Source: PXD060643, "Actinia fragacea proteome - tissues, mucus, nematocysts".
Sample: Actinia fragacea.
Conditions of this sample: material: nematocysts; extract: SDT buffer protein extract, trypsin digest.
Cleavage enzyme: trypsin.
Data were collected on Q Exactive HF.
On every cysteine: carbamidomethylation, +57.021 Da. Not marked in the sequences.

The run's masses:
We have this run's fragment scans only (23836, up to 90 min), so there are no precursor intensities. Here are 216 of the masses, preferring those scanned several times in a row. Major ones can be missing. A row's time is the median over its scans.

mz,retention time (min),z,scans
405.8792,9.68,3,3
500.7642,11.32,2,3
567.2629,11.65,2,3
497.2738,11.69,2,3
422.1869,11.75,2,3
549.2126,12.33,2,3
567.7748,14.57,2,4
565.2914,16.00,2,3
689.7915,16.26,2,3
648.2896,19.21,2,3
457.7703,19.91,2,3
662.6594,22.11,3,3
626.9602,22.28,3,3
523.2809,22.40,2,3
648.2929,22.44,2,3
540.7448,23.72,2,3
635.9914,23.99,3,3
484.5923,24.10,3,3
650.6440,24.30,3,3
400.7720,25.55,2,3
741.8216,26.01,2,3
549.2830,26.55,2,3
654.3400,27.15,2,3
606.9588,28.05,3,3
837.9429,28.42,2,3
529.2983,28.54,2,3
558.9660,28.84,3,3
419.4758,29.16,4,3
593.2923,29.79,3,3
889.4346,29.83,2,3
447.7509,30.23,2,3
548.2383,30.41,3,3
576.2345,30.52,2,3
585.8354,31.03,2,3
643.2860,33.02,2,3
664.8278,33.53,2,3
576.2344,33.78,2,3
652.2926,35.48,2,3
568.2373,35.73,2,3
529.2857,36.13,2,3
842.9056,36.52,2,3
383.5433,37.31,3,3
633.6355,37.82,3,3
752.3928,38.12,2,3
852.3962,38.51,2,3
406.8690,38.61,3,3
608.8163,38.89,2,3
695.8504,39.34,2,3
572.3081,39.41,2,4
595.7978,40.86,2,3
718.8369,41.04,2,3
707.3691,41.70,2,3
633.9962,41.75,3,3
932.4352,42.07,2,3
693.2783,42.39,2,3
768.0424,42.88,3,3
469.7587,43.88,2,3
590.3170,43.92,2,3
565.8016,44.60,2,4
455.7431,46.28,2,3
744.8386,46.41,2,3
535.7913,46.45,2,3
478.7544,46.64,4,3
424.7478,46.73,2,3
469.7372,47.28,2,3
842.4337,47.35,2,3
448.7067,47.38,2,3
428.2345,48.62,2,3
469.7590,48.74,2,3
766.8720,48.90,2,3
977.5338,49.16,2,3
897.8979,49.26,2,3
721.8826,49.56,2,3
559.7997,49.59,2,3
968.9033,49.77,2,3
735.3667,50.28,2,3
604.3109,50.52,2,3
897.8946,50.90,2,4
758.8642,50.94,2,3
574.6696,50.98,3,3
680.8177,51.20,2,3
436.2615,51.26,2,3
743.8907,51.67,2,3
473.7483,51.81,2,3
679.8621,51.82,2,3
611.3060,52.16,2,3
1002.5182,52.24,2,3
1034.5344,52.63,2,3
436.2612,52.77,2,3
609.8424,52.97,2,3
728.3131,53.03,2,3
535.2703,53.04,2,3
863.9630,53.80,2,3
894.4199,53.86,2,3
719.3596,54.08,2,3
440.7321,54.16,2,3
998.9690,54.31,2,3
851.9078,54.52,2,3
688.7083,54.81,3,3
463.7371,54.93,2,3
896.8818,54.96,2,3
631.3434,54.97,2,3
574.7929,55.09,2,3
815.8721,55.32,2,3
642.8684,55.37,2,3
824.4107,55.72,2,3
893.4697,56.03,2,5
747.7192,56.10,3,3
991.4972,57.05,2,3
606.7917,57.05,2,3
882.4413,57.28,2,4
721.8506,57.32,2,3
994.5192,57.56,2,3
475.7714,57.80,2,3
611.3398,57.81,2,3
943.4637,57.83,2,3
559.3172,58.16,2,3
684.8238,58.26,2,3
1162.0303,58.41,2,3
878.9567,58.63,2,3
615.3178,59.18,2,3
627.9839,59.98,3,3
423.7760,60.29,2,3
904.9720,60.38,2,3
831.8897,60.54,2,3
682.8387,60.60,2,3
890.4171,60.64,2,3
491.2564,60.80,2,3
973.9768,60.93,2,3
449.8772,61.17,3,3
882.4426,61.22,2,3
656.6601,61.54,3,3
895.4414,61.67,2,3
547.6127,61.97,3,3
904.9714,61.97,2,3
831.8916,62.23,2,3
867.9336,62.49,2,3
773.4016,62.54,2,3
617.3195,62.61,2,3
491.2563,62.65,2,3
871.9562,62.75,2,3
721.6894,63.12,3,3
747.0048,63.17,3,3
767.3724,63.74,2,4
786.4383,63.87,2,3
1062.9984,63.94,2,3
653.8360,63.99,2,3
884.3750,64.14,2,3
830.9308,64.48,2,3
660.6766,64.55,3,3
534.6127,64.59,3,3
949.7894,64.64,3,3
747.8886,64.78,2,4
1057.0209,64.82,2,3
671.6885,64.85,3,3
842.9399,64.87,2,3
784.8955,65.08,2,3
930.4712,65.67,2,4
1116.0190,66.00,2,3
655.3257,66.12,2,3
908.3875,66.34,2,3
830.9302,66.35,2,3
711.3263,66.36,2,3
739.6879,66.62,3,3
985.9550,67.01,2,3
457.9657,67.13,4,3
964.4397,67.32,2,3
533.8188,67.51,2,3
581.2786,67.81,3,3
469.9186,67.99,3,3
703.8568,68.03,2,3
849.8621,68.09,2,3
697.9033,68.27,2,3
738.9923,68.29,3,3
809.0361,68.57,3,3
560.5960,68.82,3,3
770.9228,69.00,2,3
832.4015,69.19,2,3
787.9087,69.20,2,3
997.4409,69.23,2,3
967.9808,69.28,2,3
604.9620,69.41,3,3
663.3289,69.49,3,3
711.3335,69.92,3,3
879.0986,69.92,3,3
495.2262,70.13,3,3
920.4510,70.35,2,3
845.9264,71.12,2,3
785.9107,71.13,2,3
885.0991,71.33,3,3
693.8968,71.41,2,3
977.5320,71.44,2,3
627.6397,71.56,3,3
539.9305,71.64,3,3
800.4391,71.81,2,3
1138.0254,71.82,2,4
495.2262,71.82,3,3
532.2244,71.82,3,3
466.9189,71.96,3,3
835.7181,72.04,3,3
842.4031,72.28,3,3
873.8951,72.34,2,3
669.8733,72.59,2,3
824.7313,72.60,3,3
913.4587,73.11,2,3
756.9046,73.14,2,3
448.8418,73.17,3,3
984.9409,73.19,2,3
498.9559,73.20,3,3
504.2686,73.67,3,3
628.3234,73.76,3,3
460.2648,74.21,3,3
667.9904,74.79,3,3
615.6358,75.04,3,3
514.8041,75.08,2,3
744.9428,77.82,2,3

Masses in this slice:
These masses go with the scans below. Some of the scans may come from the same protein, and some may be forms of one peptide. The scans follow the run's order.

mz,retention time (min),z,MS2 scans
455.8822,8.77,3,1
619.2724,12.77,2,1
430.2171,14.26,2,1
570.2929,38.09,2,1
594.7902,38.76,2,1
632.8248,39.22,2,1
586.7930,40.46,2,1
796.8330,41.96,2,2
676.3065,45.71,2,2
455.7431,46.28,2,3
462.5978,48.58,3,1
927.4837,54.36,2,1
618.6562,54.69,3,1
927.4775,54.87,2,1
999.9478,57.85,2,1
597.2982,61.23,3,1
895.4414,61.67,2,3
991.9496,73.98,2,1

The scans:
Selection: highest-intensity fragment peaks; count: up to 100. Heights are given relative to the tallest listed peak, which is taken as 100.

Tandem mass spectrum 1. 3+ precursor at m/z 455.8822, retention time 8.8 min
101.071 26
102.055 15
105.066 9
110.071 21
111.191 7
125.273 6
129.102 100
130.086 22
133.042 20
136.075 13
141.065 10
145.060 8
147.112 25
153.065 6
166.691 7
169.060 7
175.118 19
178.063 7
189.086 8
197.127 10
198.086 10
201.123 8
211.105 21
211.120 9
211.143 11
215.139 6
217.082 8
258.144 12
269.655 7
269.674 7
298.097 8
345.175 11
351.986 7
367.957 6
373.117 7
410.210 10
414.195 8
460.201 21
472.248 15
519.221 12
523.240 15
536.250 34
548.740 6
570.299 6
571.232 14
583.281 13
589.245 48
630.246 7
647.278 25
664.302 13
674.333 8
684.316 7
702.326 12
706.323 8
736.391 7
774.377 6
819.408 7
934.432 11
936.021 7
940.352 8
Sequence: KTDDELQNM(ox)QK (secure)
Ion assignments: 147.11 y1, 536.25 y4, 664.30 y5, 345.18 b3, 460.20 b4, 589.25 b5, 702.33 b6, 129.10 y1-18, 130.09 y1-17, 258.14 y2-17, 472.25 y4-64, 519.22 y4-17, 647.28 y5-17, 571.23 b5-18, 684.32 b6-18, 674.33 a6, 101.07 immonium Q, 102.06 immonium E

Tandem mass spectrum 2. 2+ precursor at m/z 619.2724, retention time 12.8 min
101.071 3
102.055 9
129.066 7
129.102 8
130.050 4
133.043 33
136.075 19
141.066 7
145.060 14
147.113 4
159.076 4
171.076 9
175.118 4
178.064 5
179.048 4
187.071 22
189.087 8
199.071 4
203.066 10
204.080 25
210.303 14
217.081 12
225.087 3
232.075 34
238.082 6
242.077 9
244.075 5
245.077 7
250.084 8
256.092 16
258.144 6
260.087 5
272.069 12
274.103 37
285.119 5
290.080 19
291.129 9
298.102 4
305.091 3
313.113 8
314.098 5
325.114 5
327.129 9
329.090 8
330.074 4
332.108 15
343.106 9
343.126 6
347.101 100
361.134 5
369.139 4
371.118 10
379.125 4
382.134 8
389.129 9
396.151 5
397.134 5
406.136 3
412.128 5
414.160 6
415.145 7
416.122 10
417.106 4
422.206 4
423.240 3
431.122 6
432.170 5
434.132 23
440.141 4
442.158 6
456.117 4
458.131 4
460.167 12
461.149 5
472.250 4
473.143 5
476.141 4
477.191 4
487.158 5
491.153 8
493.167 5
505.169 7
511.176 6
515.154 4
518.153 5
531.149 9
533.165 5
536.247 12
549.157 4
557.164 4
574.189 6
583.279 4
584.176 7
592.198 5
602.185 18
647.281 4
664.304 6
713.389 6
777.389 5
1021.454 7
Against scan 1, this peptide measures about 128.09 Da lighter. The peaks in common include that scan's y1, y4 and y5. Moved by the same mass: that scan's b3 to 217.08 (b2 here), b4 to 332.11 (b3 here), b5 to 461.15 (b4 here).
Sequence: TDDELQNM(ox)QK (probable)
Ion assignments: 147.11 y1, 422.21 y3, 536.25 y4, 664.30 y5, 777.39 y6, 1021.45 y8, 217.08 b2, 332.11 b3, 461.15 b4, 129.10 y1-18, 258.14 y2-17, 472.25 y4-64, 647.28 y5-17, 713.39 y6-64, 199.07 b2-18, 314.10 b3-18, 189.09 a2, 101.07 immonium Q, 102.06 immonium E

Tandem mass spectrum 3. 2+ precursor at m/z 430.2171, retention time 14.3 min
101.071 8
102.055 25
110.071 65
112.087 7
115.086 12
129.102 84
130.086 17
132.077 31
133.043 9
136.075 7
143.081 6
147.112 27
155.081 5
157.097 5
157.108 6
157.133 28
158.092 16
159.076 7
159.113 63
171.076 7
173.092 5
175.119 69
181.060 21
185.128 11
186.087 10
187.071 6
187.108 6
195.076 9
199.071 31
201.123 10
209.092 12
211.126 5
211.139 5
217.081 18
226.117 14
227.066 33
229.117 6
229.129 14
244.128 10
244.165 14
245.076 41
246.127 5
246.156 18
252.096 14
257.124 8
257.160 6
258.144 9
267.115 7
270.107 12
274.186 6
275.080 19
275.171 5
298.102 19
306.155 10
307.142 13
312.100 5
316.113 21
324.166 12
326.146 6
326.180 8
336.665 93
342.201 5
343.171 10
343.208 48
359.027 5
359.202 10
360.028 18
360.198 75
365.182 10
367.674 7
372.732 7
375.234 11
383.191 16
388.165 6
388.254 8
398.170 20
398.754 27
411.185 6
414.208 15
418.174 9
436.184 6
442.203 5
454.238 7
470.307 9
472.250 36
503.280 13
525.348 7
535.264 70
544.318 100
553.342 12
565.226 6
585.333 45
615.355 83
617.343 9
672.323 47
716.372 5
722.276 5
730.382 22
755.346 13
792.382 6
Sequence: EDALANAR (secure)
Ion assignments: 175.12 y1, 246.16 y2, 360.20 y3, 544.32 y5, 615.36 y6, 730.38 y7, 245.08 b2, 316.11 b3, 157.11 y1-18, 158.09 y1-17, 229.13 y2-17, 343.17 y3-17, 414.21 y4-17, 227.07 b2-18, 298.10 b3-18, 411.19 b4-18, 102.06 a1, 217.08 a2, 257.12 ANA internal, 112.09 immonium R-17

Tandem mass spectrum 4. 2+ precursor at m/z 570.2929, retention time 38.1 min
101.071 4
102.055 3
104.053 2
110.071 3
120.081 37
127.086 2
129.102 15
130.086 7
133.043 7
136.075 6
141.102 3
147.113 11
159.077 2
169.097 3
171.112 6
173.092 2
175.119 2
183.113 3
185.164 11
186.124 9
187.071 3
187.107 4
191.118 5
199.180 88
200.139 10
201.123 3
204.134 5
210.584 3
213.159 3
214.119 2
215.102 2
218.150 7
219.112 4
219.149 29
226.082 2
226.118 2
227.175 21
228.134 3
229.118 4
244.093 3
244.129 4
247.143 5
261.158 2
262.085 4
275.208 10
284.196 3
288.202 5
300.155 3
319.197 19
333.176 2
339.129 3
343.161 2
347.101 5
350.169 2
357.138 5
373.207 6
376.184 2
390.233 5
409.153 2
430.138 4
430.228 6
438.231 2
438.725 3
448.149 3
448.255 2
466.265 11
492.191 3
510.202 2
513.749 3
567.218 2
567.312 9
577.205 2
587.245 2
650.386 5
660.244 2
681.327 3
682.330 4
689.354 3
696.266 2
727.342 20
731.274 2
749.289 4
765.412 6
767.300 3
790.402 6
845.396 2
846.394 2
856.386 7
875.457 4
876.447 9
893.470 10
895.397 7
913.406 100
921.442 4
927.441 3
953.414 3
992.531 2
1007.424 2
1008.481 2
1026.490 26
Sequence: ILGECTFTAK (secure)
Ion assignments: 147.11 y1, 218.15 y2, 319.20 y3, 466.27 y4, 567.31 y5, 727.34 y6, 856.39 y7, 913.41 y8, 1026.49 y9, 513.75 y9^2, 227.18 b2, 284.20 b3, 129.10 y1-18, 130.09 y1-17, 200.14 y2-18, 201.12 y2-17, 448.26 y4-18, 895.40 y8-18, 1008.48 y9-18, 199.18 a2, 159.08 GE-28 internal, 171.11 LG internal, 173.09 TA internal, 187.07 GE internal, 262.09 CT internal, 300.16 LGE internal, 347.10 GEC internal, 350.17 TFT internal, 409.15 CTF internal, 448.15 GECT internal, 510.20 CTFT internal, 102.06 immonium E, 120.08 immonium F, 133.04 immonium C(cam)

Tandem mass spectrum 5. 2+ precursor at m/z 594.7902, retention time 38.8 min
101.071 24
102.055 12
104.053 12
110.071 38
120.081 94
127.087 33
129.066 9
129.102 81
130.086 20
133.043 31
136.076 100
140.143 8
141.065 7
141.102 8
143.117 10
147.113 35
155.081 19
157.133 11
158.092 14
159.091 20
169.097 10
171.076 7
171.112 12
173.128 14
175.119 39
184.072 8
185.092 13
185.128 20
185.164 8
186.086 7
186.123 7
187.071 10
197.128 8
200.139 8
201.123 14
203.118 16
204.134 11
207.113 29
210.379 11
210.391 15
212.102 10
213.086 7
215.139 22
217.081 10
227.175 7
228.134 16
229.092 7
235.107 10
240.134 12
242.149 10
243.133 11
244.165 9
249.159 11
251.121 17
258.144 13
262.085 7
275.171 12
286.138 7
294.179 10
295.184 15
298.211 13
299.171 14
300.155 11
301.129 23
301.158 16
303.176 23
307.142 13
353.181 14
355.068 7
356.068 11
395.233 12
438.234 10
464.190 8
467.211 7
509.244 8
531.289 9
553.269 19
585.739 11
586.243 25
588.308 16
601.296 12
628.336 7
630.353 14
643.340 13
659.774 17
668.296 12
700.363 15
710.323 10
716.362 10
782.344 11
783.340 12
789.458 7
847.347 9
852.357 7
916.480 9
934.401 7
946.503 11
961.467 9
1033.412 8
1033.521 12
Sequence: NNM(ox)IVYYAGK (secure)
Ion assignments: 147.11 y1, 204.13 y2, 275.17 y3, 438.23 y4, 601.30 y5, 700.36 y6, 229.09 b2, 129.10 y1-18, 130.09 y1-17, 186.12 y2-18, 258.14 y3-17, 104.05 immonium M, 136.08 immonium Y

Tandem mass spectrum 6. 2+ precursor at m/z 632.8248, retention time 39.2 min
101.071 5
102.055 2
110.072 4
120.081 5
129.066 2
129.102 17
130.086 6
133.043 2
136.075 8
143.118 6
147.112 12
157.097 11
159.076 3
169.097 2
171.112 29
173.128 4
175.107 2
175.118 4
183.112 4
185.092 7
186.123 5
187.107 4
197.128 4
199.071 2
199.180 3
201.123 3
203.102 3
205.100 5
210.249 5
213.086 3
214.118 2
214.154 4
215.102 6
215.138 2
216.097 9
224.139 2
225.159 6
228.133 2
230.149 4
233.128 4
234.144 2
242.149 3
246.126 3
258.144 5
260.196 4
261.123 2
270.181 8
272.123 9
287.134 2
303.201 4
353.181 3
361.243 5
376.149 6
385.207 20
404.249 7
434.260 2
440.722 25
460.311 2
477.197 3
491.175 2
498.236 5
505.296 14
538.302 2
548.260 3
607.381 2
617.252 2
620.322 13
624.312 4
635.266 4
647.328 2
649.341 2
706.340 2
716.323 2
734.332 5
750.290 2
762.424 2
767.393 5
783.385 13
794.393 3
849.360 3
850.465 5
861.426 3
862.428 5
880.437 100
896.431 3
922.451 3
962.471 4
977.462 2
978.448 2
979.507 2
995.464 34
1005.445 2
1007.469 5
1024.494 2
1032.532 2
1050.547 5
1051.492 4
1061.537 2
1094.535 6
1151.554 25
Sequence: LGVDPYDTTGVK (secure)
Ion assignments: 147.11 y1, 303.20 y3, 404.25 y4, 505.30 y5, 620.32 y6, 783.39 y7, 880.44 y8, 440.72 y8^2, 995.46 y9, 498.24 y9^2, 1094.54 y10, 1151.55 y11, 171.11 b2, 270.18 b3, 385.21 b4, 129.10 y1-18, 130.09 y1-17, 862.43 y8-18, 977.46 y9-18, 143.12 a2, 624.31 precursor-17^2, 157.10 GV internal, 159.08 TG internal, 175.11 TT-28 internal, 185.09 DP-28 internal, 187.11 VD-28 internal, 203.10 TT internal, 213.09 DP internal, 215.10 VD internal, 233.13 PY-28 internal, 258.14 TGV internal, 261.12 PY internal, 272.12 GVD internal, 376.15 DPY internal, 477.20 PYDT internal, 491.18 DPYD internal, 635.27 PYDTTG internal, 136.08 immonium Y
Looks chimeric with: TNAENEFVTIK/2 at m/z 633.32, with 216.10 b2, 260.20 y2, 287.13 b3, 361.24 y3, 460.31 y4, 607.38 y5, 850.47 y7, 979.51 y8, 1050.55 y9

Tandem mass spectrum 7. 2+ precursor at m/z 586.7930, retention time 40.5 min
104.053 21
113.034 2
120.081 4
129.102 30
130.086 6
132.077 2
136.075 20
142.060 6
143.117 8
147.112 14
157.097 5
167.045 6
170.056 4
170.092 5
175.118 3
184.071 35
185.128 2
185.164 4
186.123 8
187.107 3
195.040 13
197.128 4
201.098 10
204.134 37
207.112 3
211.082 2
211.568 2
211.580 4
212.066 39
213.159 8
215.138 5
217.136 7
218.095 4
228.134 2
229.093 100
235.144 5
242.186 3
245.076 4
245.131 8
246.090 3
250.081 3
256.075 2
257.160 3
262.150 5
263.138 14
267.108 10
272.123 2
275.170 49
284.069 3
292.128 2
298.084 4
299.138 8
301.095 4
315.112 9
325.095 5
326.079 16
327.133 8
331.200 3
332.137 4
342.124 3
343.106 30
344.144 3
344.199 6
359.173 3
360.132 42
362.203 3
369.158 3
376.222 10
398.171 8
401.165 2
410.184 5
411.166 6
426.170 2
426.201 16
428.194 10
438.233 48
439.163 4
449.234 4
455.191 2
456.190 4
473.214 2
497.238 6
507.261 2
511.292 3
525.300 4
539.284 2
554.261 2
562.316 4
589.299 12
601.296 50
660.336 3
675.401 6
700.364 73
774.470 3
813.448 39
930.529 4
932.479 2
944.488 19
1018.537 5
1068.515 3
Compared with scan 5, this peptide measures about 15.99 Da lighter. The peaks in common include scan 5's b2, y1, y2, y3, y4, y5 and y6.
Sequence: NNMIVYYAGK (secure)
Ion assignments: 147.11 y1, 204.13 y2, 275.17 y3, 438.23 y4, 601.30 y5, 700.36 y6, 813.45 y7, 944.49 y8, 229.09 b2, 360.13 b3, 473.21 b4, 129.10 y1-18, 130.09 y1-17, 186.12 y2-18, 187.11 y2-17, 257.16 y3-18, 211.08 b2-18, 212.07 b2-17, 342.12 b3-18, 343.11 b3-17, 456.19 b4-17, 201.10 a2, 332.14 a3, 185.16 IV-28 internal, 213.16 IV internal, 217.14 MI-28 internal, 218.10 NM-28 internal, 235.14 VY-28 internal, 245.13 MI internal, 246.09 NM internal, 263.14 VY internal, 292.13 YAG internal, 299.14 YY-28 internal, 327.13 YY internal, 344.20 MIV internal, 359.17 NMI internal, 376.22 IVY internal, 398.17 YYA internal, 426.20 VYY internal, 455.19 YYAG internal, 497.24 VYYA internal, 507.26 MIVY internal, 539.28 IVYY internal, 104.05 immonium M, 136.08 immonium Y

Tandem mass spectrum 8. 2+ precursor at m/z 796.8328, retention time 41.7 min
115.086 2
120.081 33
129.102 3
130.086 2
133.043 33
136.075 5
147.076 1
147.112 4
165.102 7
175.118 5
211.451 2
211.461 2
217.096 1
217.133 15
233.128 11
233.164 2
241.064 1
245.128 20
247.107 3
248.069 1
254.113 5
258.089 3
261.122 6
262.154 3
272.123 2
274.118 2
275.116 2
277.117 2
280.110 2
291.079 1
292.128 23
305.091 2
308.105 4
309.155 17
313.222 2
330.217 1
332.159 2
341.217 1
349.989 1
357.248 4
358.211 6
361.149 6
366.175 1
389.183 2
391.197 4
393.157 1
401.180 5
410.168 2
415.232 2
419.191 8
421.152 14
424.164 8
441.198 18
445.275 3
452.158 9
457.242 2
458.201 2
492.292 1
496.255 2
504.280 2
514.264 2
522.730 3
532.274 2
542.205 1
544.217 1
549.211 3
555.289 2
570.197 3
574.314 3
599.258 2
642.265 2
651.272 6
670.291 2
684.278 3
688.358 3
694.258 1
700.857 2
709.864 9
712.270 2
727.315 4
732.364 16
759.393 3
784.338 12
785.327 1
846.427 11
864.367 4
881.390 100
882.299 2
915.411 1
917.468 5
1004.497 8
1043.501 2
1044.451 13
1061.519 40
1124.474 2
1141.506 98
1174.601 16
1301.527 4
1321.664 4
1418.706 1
Sequence: SGFCPYPGGATCYR (secure)
Ion assignments: 175.12 y1, 599.26 y4, 670.29 y5, 727.32 y6, 784.34 y7, 881.39 y8, 441.20 y8^2, 1044.45 y9, 522.73 y9^2, 1141.51 y10, 1301.53 y11, 651.27 y11^2, 292.13 b3, 452.16 b4, 549.21 b5, 712.27 b6, 864.37 y8-17, 1124.47 y10-17, 642.27 y11-18^2, 274.12 b3-18, 694.26 b6-18, 424.16 a4, 684.28 a6, 233.13 PY-28 internal, 258.09 CP internal, 261.12 PY internal, 280.11 FC-28 internal, 308.11 FC internal, 421.15 CPY internal, 544.22 PGGATC internal, 120.08 immonium F, 133.04 immonium C(cam), 136.08 immonium Y

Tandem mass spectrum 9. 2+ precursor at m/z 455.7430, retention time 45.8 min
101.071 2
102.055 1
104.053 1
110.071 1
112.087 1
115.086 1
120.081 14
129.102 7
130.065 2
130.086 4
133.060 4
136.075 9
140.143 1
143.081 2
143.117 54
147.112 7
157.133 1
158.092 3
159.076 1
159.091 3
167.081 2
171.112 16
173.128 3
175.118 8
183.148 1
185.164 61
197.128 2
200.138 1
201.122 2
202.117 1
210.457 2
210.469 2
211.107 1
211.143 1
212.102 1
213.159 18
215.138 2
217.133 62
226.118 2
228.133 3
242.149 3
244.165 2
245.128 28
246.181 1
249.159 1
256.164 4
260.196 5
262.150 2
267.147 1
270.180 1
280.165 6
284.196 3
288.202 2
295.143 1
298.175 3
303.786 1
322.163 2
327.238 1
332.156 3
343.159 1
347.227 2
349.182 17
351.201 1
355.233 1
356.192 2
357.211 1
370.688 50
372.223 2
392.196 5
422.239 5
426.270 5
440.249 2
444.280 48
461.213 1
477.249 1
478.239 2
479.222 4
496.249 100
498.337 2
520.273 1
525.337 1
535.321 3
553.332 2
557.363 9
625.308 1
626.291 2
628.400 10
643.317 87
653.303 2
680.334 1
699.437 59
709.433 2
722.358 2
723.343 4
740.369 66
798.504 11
Sequence: AVPFFSSR (secure)
Ion assignments: 175.12 y1, 262.15 y2, 349.18 y3, 496.25 y4, 643.32 y5, 322.16 y5^2, 740.37 y6, 370.69 y6^2, 171.11 b2, 158.09 y1-17, 332.16 y3-17, 478.24 y4-18, 479.22 y4-17, 625.31 y5-18, 626.29 y5-17, 722.36 y6-18, 723.34 y6-17, 143.12 a2, 197.13 VP internal, 217.13 PF-28 internal, 245.13 PF internal, 267.15 FF-28 internal, 295.14 FF internal, 392.20 PFF internal, 112.09 immonium R-17, 120.08 immonium F

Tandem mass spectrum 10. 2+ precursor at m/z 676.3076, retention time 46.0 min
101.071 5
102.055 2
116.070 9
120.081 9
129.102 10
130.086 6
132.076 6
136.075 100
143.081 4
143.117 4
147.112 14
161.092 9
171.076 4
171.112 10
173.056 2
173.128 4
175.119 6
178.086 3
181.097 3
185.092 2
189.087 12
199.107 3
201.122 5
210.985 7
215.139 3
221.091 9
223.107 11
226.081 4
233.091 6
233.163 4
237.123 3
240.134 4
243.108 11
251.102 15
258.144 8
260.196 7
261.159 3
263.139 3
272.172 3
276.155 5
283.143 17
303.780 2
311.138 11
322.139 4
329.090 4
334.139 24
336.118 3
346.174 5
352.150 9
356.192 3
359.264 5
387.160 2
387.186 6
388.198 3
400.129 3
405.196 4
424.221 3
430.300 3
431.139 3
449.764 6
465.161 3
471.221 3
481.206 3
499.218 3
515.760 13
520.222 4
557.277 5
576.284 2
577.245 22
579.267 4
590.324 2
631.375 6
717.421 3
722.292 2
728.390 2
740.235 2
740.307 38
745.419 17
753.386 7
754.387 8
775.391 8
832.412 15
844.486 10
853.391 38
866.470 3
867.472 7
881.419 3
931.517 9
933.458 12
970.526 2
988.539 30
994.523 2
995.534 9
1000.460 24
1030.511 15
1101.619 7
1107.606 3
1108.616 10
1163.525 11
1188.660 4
Sequence: STYFLYGDEEK (secure)
Ion assignments: 147.11 y1, 276.16 y2, 405.20 y3, 520.22 y4, 577.25 y5, 740.31 y6, 853.39 y7, 1000.46 y8, 1163.53 y9, 189.09 b2, 352.15 b3, 499.22 b4, 129.10 y1-18, 130.09 y1-17, 258.14 y2-18, 387.19 y3-18, 722.29 y6-18, 171.08 b2-18, 334.14 b3-18, 481.21 b4-18, 161.09 a2, 471.22 a4, 173.06 GD internal, 221.09 YG internal, 233.16 FL-28 internal, 261.16 FL internal, 283.14 YF-28 internal, 311.14 YF internal, 336.12 YGD internal, 424.22 YFL internal, 431.14 GDEE internal, 465.16 YGDE internal, 102.06 immonium E, 120.08 immonium F, 136.08 immonium Y

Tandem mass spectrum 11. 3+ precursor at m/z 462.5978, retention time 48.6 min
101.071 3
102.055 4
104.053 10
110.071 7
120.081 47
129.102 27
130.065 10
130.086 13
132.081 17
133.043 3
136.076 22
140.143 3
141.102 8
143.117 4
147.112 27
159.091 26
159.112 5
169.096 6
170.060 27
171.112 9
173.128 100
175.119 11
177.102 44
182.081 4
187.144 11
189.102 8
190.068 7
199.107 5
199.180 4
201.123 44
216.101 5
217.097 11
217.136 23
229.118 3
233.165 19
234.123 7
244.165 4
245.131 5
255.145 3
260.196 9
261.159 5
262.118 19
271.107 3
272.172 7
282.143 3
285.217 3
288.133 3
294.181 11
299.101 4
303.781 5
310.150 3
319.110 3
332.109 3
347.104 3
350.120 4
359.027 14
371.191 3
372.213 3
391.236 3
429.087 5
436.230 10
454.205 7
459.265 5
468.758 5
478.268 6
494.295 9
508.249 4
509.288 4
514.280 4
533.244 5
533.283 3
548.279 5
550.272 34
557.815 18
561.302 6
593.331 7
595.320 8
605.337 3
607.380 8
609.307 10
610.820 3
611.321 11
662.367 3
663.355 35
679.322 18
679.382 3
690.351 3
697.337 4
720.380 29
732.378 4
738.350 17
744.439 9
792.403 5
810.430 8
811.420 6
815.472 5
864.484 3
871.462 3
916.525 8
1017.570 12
Sequence: SLAPTTAHISLFK (secure)
Ion assignments: 147.11 y1, 294.18 y2, 494.30 y4, 607.38 y5, 744.44 y6, 815.47 y7, 916.53 y8, 1017.57 y9, 509.29 y9^2, 557.82 y10^2, 372.21 y10^3, 593.33 y11^2, 201.12 b2, 129.10 y1-18, 130.09 y1-17, 173.13 a2, 244.17 a3, 310.15 TAH internal, 371.19 APTT internal, 508.25 PTTAH internal, 110.07 immonium H, 120.08 immonium F

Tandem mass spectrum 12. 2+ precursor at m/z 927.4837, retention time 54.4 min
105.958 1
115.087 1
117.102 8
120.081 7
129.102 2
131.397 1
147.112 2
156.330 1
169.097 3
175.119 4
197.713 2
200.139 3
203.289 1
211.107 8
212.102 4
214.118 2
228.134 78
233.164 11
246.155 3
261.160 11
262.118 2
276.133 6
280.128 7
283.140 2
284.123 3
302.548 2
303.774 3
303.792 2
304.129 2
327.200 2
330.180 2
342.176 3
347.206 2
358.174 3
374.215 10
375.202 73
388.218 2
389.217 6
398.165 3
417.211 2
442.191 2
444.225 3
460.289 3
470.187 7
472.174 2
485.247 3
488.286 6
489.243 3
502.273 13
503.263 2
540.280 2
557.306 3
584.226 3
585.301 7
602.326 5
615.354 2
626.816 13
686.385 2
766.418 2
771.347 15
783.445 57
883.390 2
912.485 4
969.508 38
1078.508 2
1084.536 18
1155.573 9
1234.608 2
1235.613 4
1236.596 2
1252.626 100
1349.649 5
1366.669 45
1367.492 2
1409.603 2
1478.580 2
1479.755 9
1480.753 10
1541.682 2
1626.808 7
Sequence: VQFINPADGEPAIQGAAR (secure)
Ion assignments: 175.12 y1, 246.16 y2, 374.22 y4, 502.27 y5, 615.35 y6, 783.45 y8, 912.49 y9, 969.51 y10, 1084.54 y11, 1155.57 y12, 1252.63 y13, 626.82 y13^2, 1366.67 y14, 1479.76 y15, 1626.81 y16, 228.13 b2, 375.20 b3, 488.29 b4, 602.33 b5, 485.25 y5-17, 766.42 y8-17, 1234.61 y13-18, 1349.65 y14-17, 211.11 b2-17, 358.17 b3-17, 585.30 b5-17, 200.14 a2, 347.21 a3, 460.29 a4, 169.10 PA internal, 212.10 NP internal, 233.16 FI-28 internal, 261.16 FI internal, 276.13 QF internal, 283.14 NPA internal, 284.12 PAD internal, 389.22 QFI internal, 398.17 NPAD internal, 470.19 PADGE internal, 503.26 QFIN internal, 120.08 immonium F, 1480.75 y15+i

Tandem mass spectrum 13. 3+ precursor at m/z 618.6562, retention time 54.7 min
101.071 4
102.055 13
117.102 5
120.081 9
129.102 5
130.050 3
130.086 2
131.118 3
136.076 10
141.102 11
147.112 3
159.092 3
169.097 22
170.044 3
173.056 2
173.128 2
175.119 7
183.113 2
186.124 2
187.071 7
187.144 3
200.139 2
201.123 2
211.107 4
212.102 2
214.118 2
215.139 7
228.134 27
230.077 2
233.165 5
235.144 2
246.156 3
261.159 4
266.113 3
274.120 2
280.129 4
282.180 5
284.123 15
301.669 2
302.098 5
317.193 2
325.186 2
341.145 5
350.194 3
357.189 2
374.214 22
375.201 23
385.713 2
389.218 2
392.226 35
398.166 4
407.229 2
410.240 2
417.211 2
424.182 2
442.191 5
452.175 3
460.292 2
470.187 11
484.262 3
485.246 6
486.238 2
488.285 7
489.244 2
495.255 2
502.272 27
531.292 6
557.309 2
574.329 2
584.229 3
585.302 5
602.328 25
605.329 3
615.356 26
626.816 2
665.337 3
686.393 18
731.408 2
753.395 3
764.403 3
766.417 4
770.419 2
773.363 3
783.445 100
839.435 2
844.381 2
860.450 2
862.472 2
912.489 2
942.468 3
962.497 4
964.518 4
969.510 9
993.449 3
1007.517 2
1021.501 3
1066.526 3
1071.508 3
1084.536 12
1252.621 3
Same neutral mass as scan 12, in a different charge state and at about the same time. Recurring here: that scan's y5, y6, y8, y9, y10, y11, y13 and y13^2.
Sequence: VQFINPADGEPAIQGAAR (secure)
Ion assignments: 175.12 y1, 246.16 y2, 317.19 y3, 374.21 y4, 502.27 y5, 615.36 y6, 686.39 y7, 783.45 y8, 392.23 y8^2, 912.49 y9, 969.51 y10, 1084.54 y11, 1252.62 y13, 626.82 y13^2, 228.13 b2, 375.20 b3, 488.29 b4, 602.33 b5, 770.42 b7, 942.47 b9, 1071.51 b10, 485.25 y5-17, 766.42 y8-17, 1066.53 y11-18, 211.11 b2-17, 357.19 b3-18, 585.30 b5-17, 753.40 b7-17, 200.14 a2, 460.29 a4, 574.33 a5, 141.10 PA-28 internal, 169.10 PA internal, 173.06 DG internal, 187.07 AD internal, 212.10 NP internal, 233.17 FI-28 internal, 261.16 FI internal, 282.18 PAI internal, 284.12 PAD internal, 302.10 DGE internal, 325.19 INP internal, 341.15 PADG internal, 389.22 QFI internal, 398.17 NPAD internal, 410.24 PAIQ internal, 470.19 PADGE internal, 101.07 immonium Q, 102.06 immonium E, 120.08 immonium F

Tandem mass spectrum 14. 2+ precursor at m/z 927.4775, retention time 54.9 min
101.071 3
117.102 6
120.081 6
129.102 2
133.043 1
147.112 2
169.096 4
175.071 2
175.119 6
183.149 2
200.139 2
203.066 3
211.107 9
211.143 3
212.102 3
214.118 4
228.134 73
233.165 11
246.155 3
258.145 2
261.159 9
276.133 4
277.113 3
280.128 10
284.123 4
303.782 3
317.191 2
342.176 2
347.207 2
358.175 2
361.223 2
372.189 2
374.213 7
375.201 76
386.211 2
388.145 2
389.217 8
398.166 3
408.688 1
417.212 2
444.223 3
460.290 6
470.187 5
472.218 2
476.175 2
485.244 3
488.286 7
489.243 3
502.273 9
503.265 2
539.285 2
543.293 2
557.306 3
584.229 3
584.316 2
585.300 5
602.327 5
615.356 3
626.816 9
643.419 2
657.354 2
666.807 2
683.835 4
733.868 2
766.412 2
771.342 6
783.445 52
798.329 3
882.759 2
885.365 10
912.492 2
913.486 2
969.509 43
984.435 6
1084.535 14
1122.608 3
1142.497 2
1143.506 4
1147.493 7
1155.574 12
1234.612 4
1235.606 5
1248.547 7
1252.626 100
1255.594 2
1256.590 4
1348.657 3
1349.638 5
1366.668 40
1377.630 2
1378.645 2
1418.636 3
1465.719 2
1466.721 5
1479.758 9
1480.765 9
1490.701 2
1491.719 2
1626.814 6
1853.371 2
The same neutral mass as scan 13, in a different charge state and at about the same time. The peaks in common include that scan's y5, y6, y8, y9, y10, y11, y13 and y13^2.
Sequence: VQFINPADGEPAIQGAAR (secure)
Ion assignments: 175.12 y1, 246.16 y2, 317.19 y3, 374.21 y4, 502.27 y5, 615.36 y6, 783.45 y8, 912.49 y9, 969.51 y10, 1084.54 y11, 1155.57 y12, 1252.63 y13, 626.82 y13^2, 1366.67 y14, 683.84 y14^2, 1479.76 y15, 1626.81 y16, 228.13 b2, 375.20 b3, 488.29 b4, 602.33 b5, 485.24 y5-17, 766.41 y8-17, 1234.61 y13-18, 1235.61 y13-17, 1348.66 y14-18, 1349.64 y14-17, 211.11 b2-17, 358.18 b3-17, 584.32 b5-18, 585.30 b5-17, 200.14 a2, 347.21 a3, 460.29 a4, 169.10 PA internal, 212.10 NP internal, 233.17 FI-28 internal, 261.16 FI internal, 276.13 QF internal, 284.12 PAD internal, 389.22 QFI internal, 398.17 NPAD internal, 470.19 PADGE internal, 101.07 immonium Q, 120.08 immonium F, 1480.77 y15+i

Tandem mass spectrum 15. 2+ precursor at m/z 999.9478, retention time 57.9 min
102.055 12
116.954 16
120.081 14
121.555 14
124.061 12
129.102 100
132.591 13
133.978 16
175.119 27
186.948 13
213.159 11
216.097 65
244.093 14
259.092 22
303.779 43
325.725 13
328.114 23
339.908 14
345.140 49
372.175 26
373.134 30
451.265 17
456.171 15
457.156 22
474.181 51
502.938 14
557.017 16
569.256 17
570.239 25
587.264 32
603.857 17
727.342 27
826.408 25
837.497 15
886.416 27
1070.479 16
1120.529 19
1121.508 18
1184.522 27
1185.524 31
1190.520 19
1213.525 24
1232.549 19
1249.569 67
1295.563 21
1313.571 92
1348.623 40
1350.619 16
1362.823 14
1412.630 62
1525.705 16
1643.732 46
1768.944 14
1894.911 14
Sequence: TNEELVENDEVM(ox)EYLR (secure)
Ion assignments: 175.12 y1, 451.27 y3, 727.34 y5, 826.41 y6, 1070.48 y8, 1184.52 y9, 1313.57 y10, 1412.63 y11, 1525.71 y12, 216.10 b2, 345.14 b3, 474.18 b4, 587.26 b5, 1120.53 y9-64, 1249.57 y10-64, 1295.56 y10-18, 328.11 b3-17, 456.17 b4-18, 457.16 b4-17, 569.26 b5-18, 570.24 b5-17, 213.16 LV internal, 244.09 NE internal, 259.09 EE internal, 372.18 EEL internal, 373.13 NEE internal, 102.06 immonium E, 1185.52 y9+i

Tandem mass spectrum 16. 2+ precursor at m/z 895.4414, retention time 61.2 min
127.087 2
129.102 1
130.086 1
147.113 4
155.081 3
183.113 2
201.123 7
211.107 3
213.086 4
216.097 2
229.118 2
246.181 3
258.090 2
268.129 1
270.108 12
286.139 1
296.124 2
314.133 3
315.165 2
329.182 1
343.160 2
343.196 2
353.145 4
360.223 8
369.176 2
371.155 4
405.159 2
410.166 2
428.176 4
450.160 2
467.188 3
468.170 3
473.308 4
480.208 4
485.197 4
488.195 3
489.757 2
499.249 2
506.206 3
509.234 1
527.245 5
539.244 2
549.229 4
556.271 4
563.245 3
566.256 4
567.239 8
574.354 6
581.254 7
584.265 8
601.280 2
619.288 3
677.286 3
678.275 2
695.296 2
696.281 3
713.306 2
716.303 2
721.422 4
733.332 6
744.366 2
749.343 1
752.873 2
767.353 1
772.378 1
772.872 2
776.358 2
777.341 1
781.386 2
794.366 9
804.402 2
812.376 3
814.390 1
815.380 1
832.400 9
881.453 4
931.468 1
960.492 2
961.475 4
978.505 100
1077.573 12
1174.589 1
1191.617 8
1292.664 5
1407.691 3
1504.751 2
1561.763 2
Sequence: EVGPDTNVPCFTLNVK (secure)
Ion assignments: 147.11 y1, 246.18 y2, 360.22 y3, 473.31 y4, 574.35 y5, 721.42 y6, 881.45 y7, 978.51 y8, 489.76 y8^2, 1077.57 y9, 1191.62 y10, 1292.66 y11, 1407.69 y12, 1504.75 y13, 752.87 y13^2, 1561.76 y14, 781.39 y14^2, 229.12 b2, 286.14 b3, 713.31 b7, 812.38 b8, 129.10 y1-18, 130.09 y1-17, 343.20 y3-17, 960.49 y8-18, 961.48 y8-17, 1174.59 y10-17, 744.37 y13-17^2, 772.38 y14-18^2, 772.87 y14-17^2, 211.11 b2-18, 268.13 b3-18, 480.21 b5-18, 581.25 b6-18, 695.30 b7-18, 696.28 b7-17, 794.37 b8-18, 201.12 a2, 127.09 GP-28 internal, 155.08 GP internal, 213.09 PD internal, 216.10 TN internal, 258.09 PC internal, 270.11 GPD internal, 296.12 PDT-18 internal, 314.13 PDT internal, 315.17 TNV internal, 329.18 TLN internal, 369.18 VGPD internal, 371.16 GPDT internal, 405.16 PCF internal, 428.18 PDTN internal, 506.21 PCFT internal, 527.25 PDTNV internal, 619.29 PCFTL internal, 733.33 PCFTLN internal

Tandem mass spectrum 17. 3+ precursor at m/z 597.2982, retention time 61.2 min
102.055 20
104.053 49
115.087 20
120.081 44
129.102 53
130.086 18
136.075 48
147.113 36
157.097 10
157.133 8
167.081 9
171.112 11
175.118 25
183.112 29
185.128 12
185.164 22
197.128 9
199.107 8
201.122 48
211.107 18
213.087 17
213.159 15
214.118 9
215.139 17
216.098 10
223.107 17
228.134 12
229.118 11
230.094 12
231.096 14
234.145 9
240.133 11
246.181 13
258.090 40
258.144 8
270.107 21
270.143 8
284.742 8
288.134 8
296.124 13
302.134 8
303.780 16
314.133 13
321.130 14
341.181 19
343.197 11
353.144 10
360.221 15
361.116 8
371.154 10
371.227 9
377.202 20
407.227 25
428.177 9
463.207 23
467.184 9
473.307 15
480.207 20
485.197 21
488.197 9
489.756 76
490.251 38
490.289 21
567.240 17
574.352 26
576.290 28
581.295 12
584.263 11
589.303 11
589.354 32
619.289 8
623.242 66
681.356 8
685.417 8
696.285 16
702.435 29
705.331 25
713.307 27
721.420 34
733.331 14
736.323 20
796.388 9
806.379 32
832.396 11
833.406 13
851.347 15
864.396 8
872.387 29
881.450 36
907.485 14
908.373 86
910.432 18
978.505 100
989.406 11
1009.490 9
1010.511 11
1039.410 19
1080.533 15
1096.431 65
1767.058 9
Same neutral mass as scan 16, in a different charge state and at about the same time. Shared peaks include that scan's y2, y3, y4, y5, y6, y7, y8 and y8^2.
Sequence: EVGPDTNVPCFTLNVK (secure)
Ion assignments: 147.11 y1, 246.18 y2, 360.22 y3, 473.31 y4, 574.35 y5, 721.42 y6, 881.45 y7, 978.51 y8, 489.76 y8^2, 229.12 b2, 713.31 b7, 129.10 y1-18, 130.09 y1-17, 343.20 y3-17, 211.11 b2-18, 480.21 b5-18, 696.29 b7-17, 102.06 a1, 201.12 a2, 258.14 a3, 270.11 GPD internal, 296.12 PDT-18 internal, 314.13 PDT internal, 371.15 GPDT internal, 428.18 PDTN internal, 619.29 PCFTL internal, 733.33 PCFTLN internal, 120.08 immonium F

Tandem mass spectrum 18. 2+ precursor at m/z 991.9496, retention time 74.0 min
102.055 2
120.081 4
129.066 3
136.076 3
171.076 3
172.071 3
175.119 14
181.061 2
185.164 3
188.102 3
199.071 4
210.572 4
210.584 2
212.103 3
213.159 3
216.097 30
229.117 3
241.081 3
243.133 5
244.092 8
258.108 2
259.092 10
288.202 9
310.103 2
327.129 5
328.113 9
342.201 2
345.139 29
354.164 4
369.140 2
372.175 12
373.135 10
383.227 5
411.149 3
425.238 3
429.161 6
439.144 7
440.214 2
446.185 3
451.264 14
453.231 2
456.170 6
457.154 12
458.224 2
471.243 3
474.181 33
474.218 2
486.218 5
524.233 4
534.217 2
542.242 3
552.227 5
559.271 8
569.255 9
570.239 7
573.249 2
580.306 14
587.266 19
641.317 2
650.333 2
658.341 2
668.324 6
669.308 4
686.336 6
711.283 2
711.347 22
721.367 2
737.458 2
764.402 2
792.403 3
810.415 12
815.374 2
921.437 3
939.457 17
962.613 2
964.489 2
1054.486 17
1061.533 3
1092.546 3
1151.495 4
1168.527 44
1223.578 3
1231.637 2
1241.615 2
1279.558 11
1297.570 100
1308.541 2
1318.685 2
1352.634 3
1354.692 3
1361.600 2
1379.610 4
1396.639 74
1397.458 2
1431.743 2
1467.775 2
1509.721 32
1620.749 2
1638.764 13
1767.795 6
Relative to scan 15, this peptide measures about 16.00 Da lighter. The peaks in common include that scan's b2, b3, b4, b5, y1 and y3. Shifted by that mass: that scan's y5 to 711.35, y6 to 810.42, y8 to 1054.49, y9 to 1168.53, y10 to 1297.57.
Sequence: TNEELVENDEVMEYLR (probable)
Ion assignments: 175.12 y1, 288.20 y2, 451.26 y3, 580.31 y4, 711.35 y5, 810.42 y6, 939.46 y7, 1054.49 y8, 1168.53 y9, 1297.57 y10, 1396.64 y11, 1509.72 y12, 1638.76 y13, 1767.80 y14, 216.10 b2, 345.14 b3, 474.18 b4, 587.27 b5, 686.34 b6, 815.37 b7, 792.40 y6-18, 1151.50 y9-17, 1279.56 y10-18, 1379.61 y11-17, 1620.75 y13-18, 199.07 b2-17, 327.13 b3-18, 328.11 b3-17, 456.17 b4-18, 457.15 b4-17, 569.26 b5-18, 570.24 b5-17, 668.32 b6-18, 669.31 b6-17, 188.10 a2, 446.19 a4, 559.27 a5, 658.34 a6, 185.16 LV-28 internal, 213.16 LV internal, 229.12 VE internal, 241.08 EE-18 internal, 243.13 EL internal, 244.09 NE internal, 259.09 EE internal, 342.20 ELV internal, 354.16 EEL-18 internal, 372.18 EEL internal, 373.14 NEE internal, 471.24 EELV internal, 486.22 NEEL internal, 102.06 immonium E, 136.08 immonium Y

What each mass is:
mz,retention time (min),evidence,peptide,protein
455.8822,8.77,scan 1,KTDDELQNM(ox)QK,Uncharacterized protein LOC116287358 isoform X1 (A0A6P8H366)
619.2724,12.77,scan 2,TDDELQNM(ox)QK,Uncharacterized protein LOC116287358 isoform X1 (A0A6P8H366)
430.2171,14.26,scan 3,EDALANAR,Uncharacterized protein LOC116287358 isoform X1 (A0A6P8H366)
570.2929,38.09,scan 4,ILGECTFTAK,Uncharacterized protein LOC116287358 isoform X1 (A0A6P8H366)
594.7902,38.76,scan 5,NNM(ox)IVYYAGK,Uncharacterized protein LOC116287358 isoform X1 (A0A6P8H366)
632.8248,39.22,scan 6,LGVDPYDTTGVK,Uncharacterized protein LOC116287358 isoform X1 (A0A6P8H366)
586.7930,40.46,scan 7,NNMIVYYAGK,Uncharacterized protein LOC116287358 isoform X1 (A0A6P8H366)
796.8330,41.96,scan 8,SGFCPYPGGATCYR,Uncharacterized protein LOC116287358 isoform X1 (A0A6P8H366)
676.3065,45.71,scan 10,STYFLYGDEEK,Uncharacterized protein LOC116287358 isoform X1 (A0A6P8H366)
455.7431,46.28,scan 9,AVPFFSSR,Uncharacterized protein LOC116287358 isoform X1 (A0A6P8H366)
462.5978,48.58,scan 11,SLAPTTAHISLFK,Uncharacterized protein LOC116287358 isoform X1 (A0A6P8H366)
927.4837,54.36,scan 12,VQFINPADGEPAIQGAAR,Uncharacterized protein LOC116287358 isoform X1 (A0A6P8H366)
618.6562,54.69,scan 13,VQFINPADGEPAIQGAAR,Uncharacterized protein LOC116287358 isoform X1 (A0A6P8H366)
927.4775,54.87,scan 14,VQFINPADGEPAIQGAAR,Uncharacterized protein LOC116287358 isoform X1 (A0A6P8H366)
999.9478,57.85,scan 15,TNEELVENDEVM(ox)EYLR,Uncharacterized protein LOC116287358 isoform X1 (A0A6P8H366)
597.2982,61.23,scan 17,EVGPDTNVPCFTLNVK,Uncharacterized protein LOC116287358 isoform X1 (A0A6P8H366)
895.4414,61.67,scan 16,EVGPDTNVPCFTLNVK,Uncharacterized protein LOC116287358 isoform X1 (A0A6P8H366)
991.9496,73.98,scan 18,TNEELVENDEVMEYLR,Uncharacterized protein LOC116287358 isoform X1 (A0A6P8H366)

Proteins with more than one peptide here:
- Scans 1, 2, 3, 4, 5, 6, 7, 8, 9, 10, 11, 12, 13, 14, 15, 16, 17 and 18: 13 peptides of Uncharacterized protein LOC116287358 isoform X1 (LOC116287358, A0A6P8H366, Actinia tenebrosa). These scans cover residues 91-101, 106-113, 207-214, 292-304, 444-457, 514-523, 568-599, 655-666, 720-729, 743-760 and 839-849 of its 942 residues.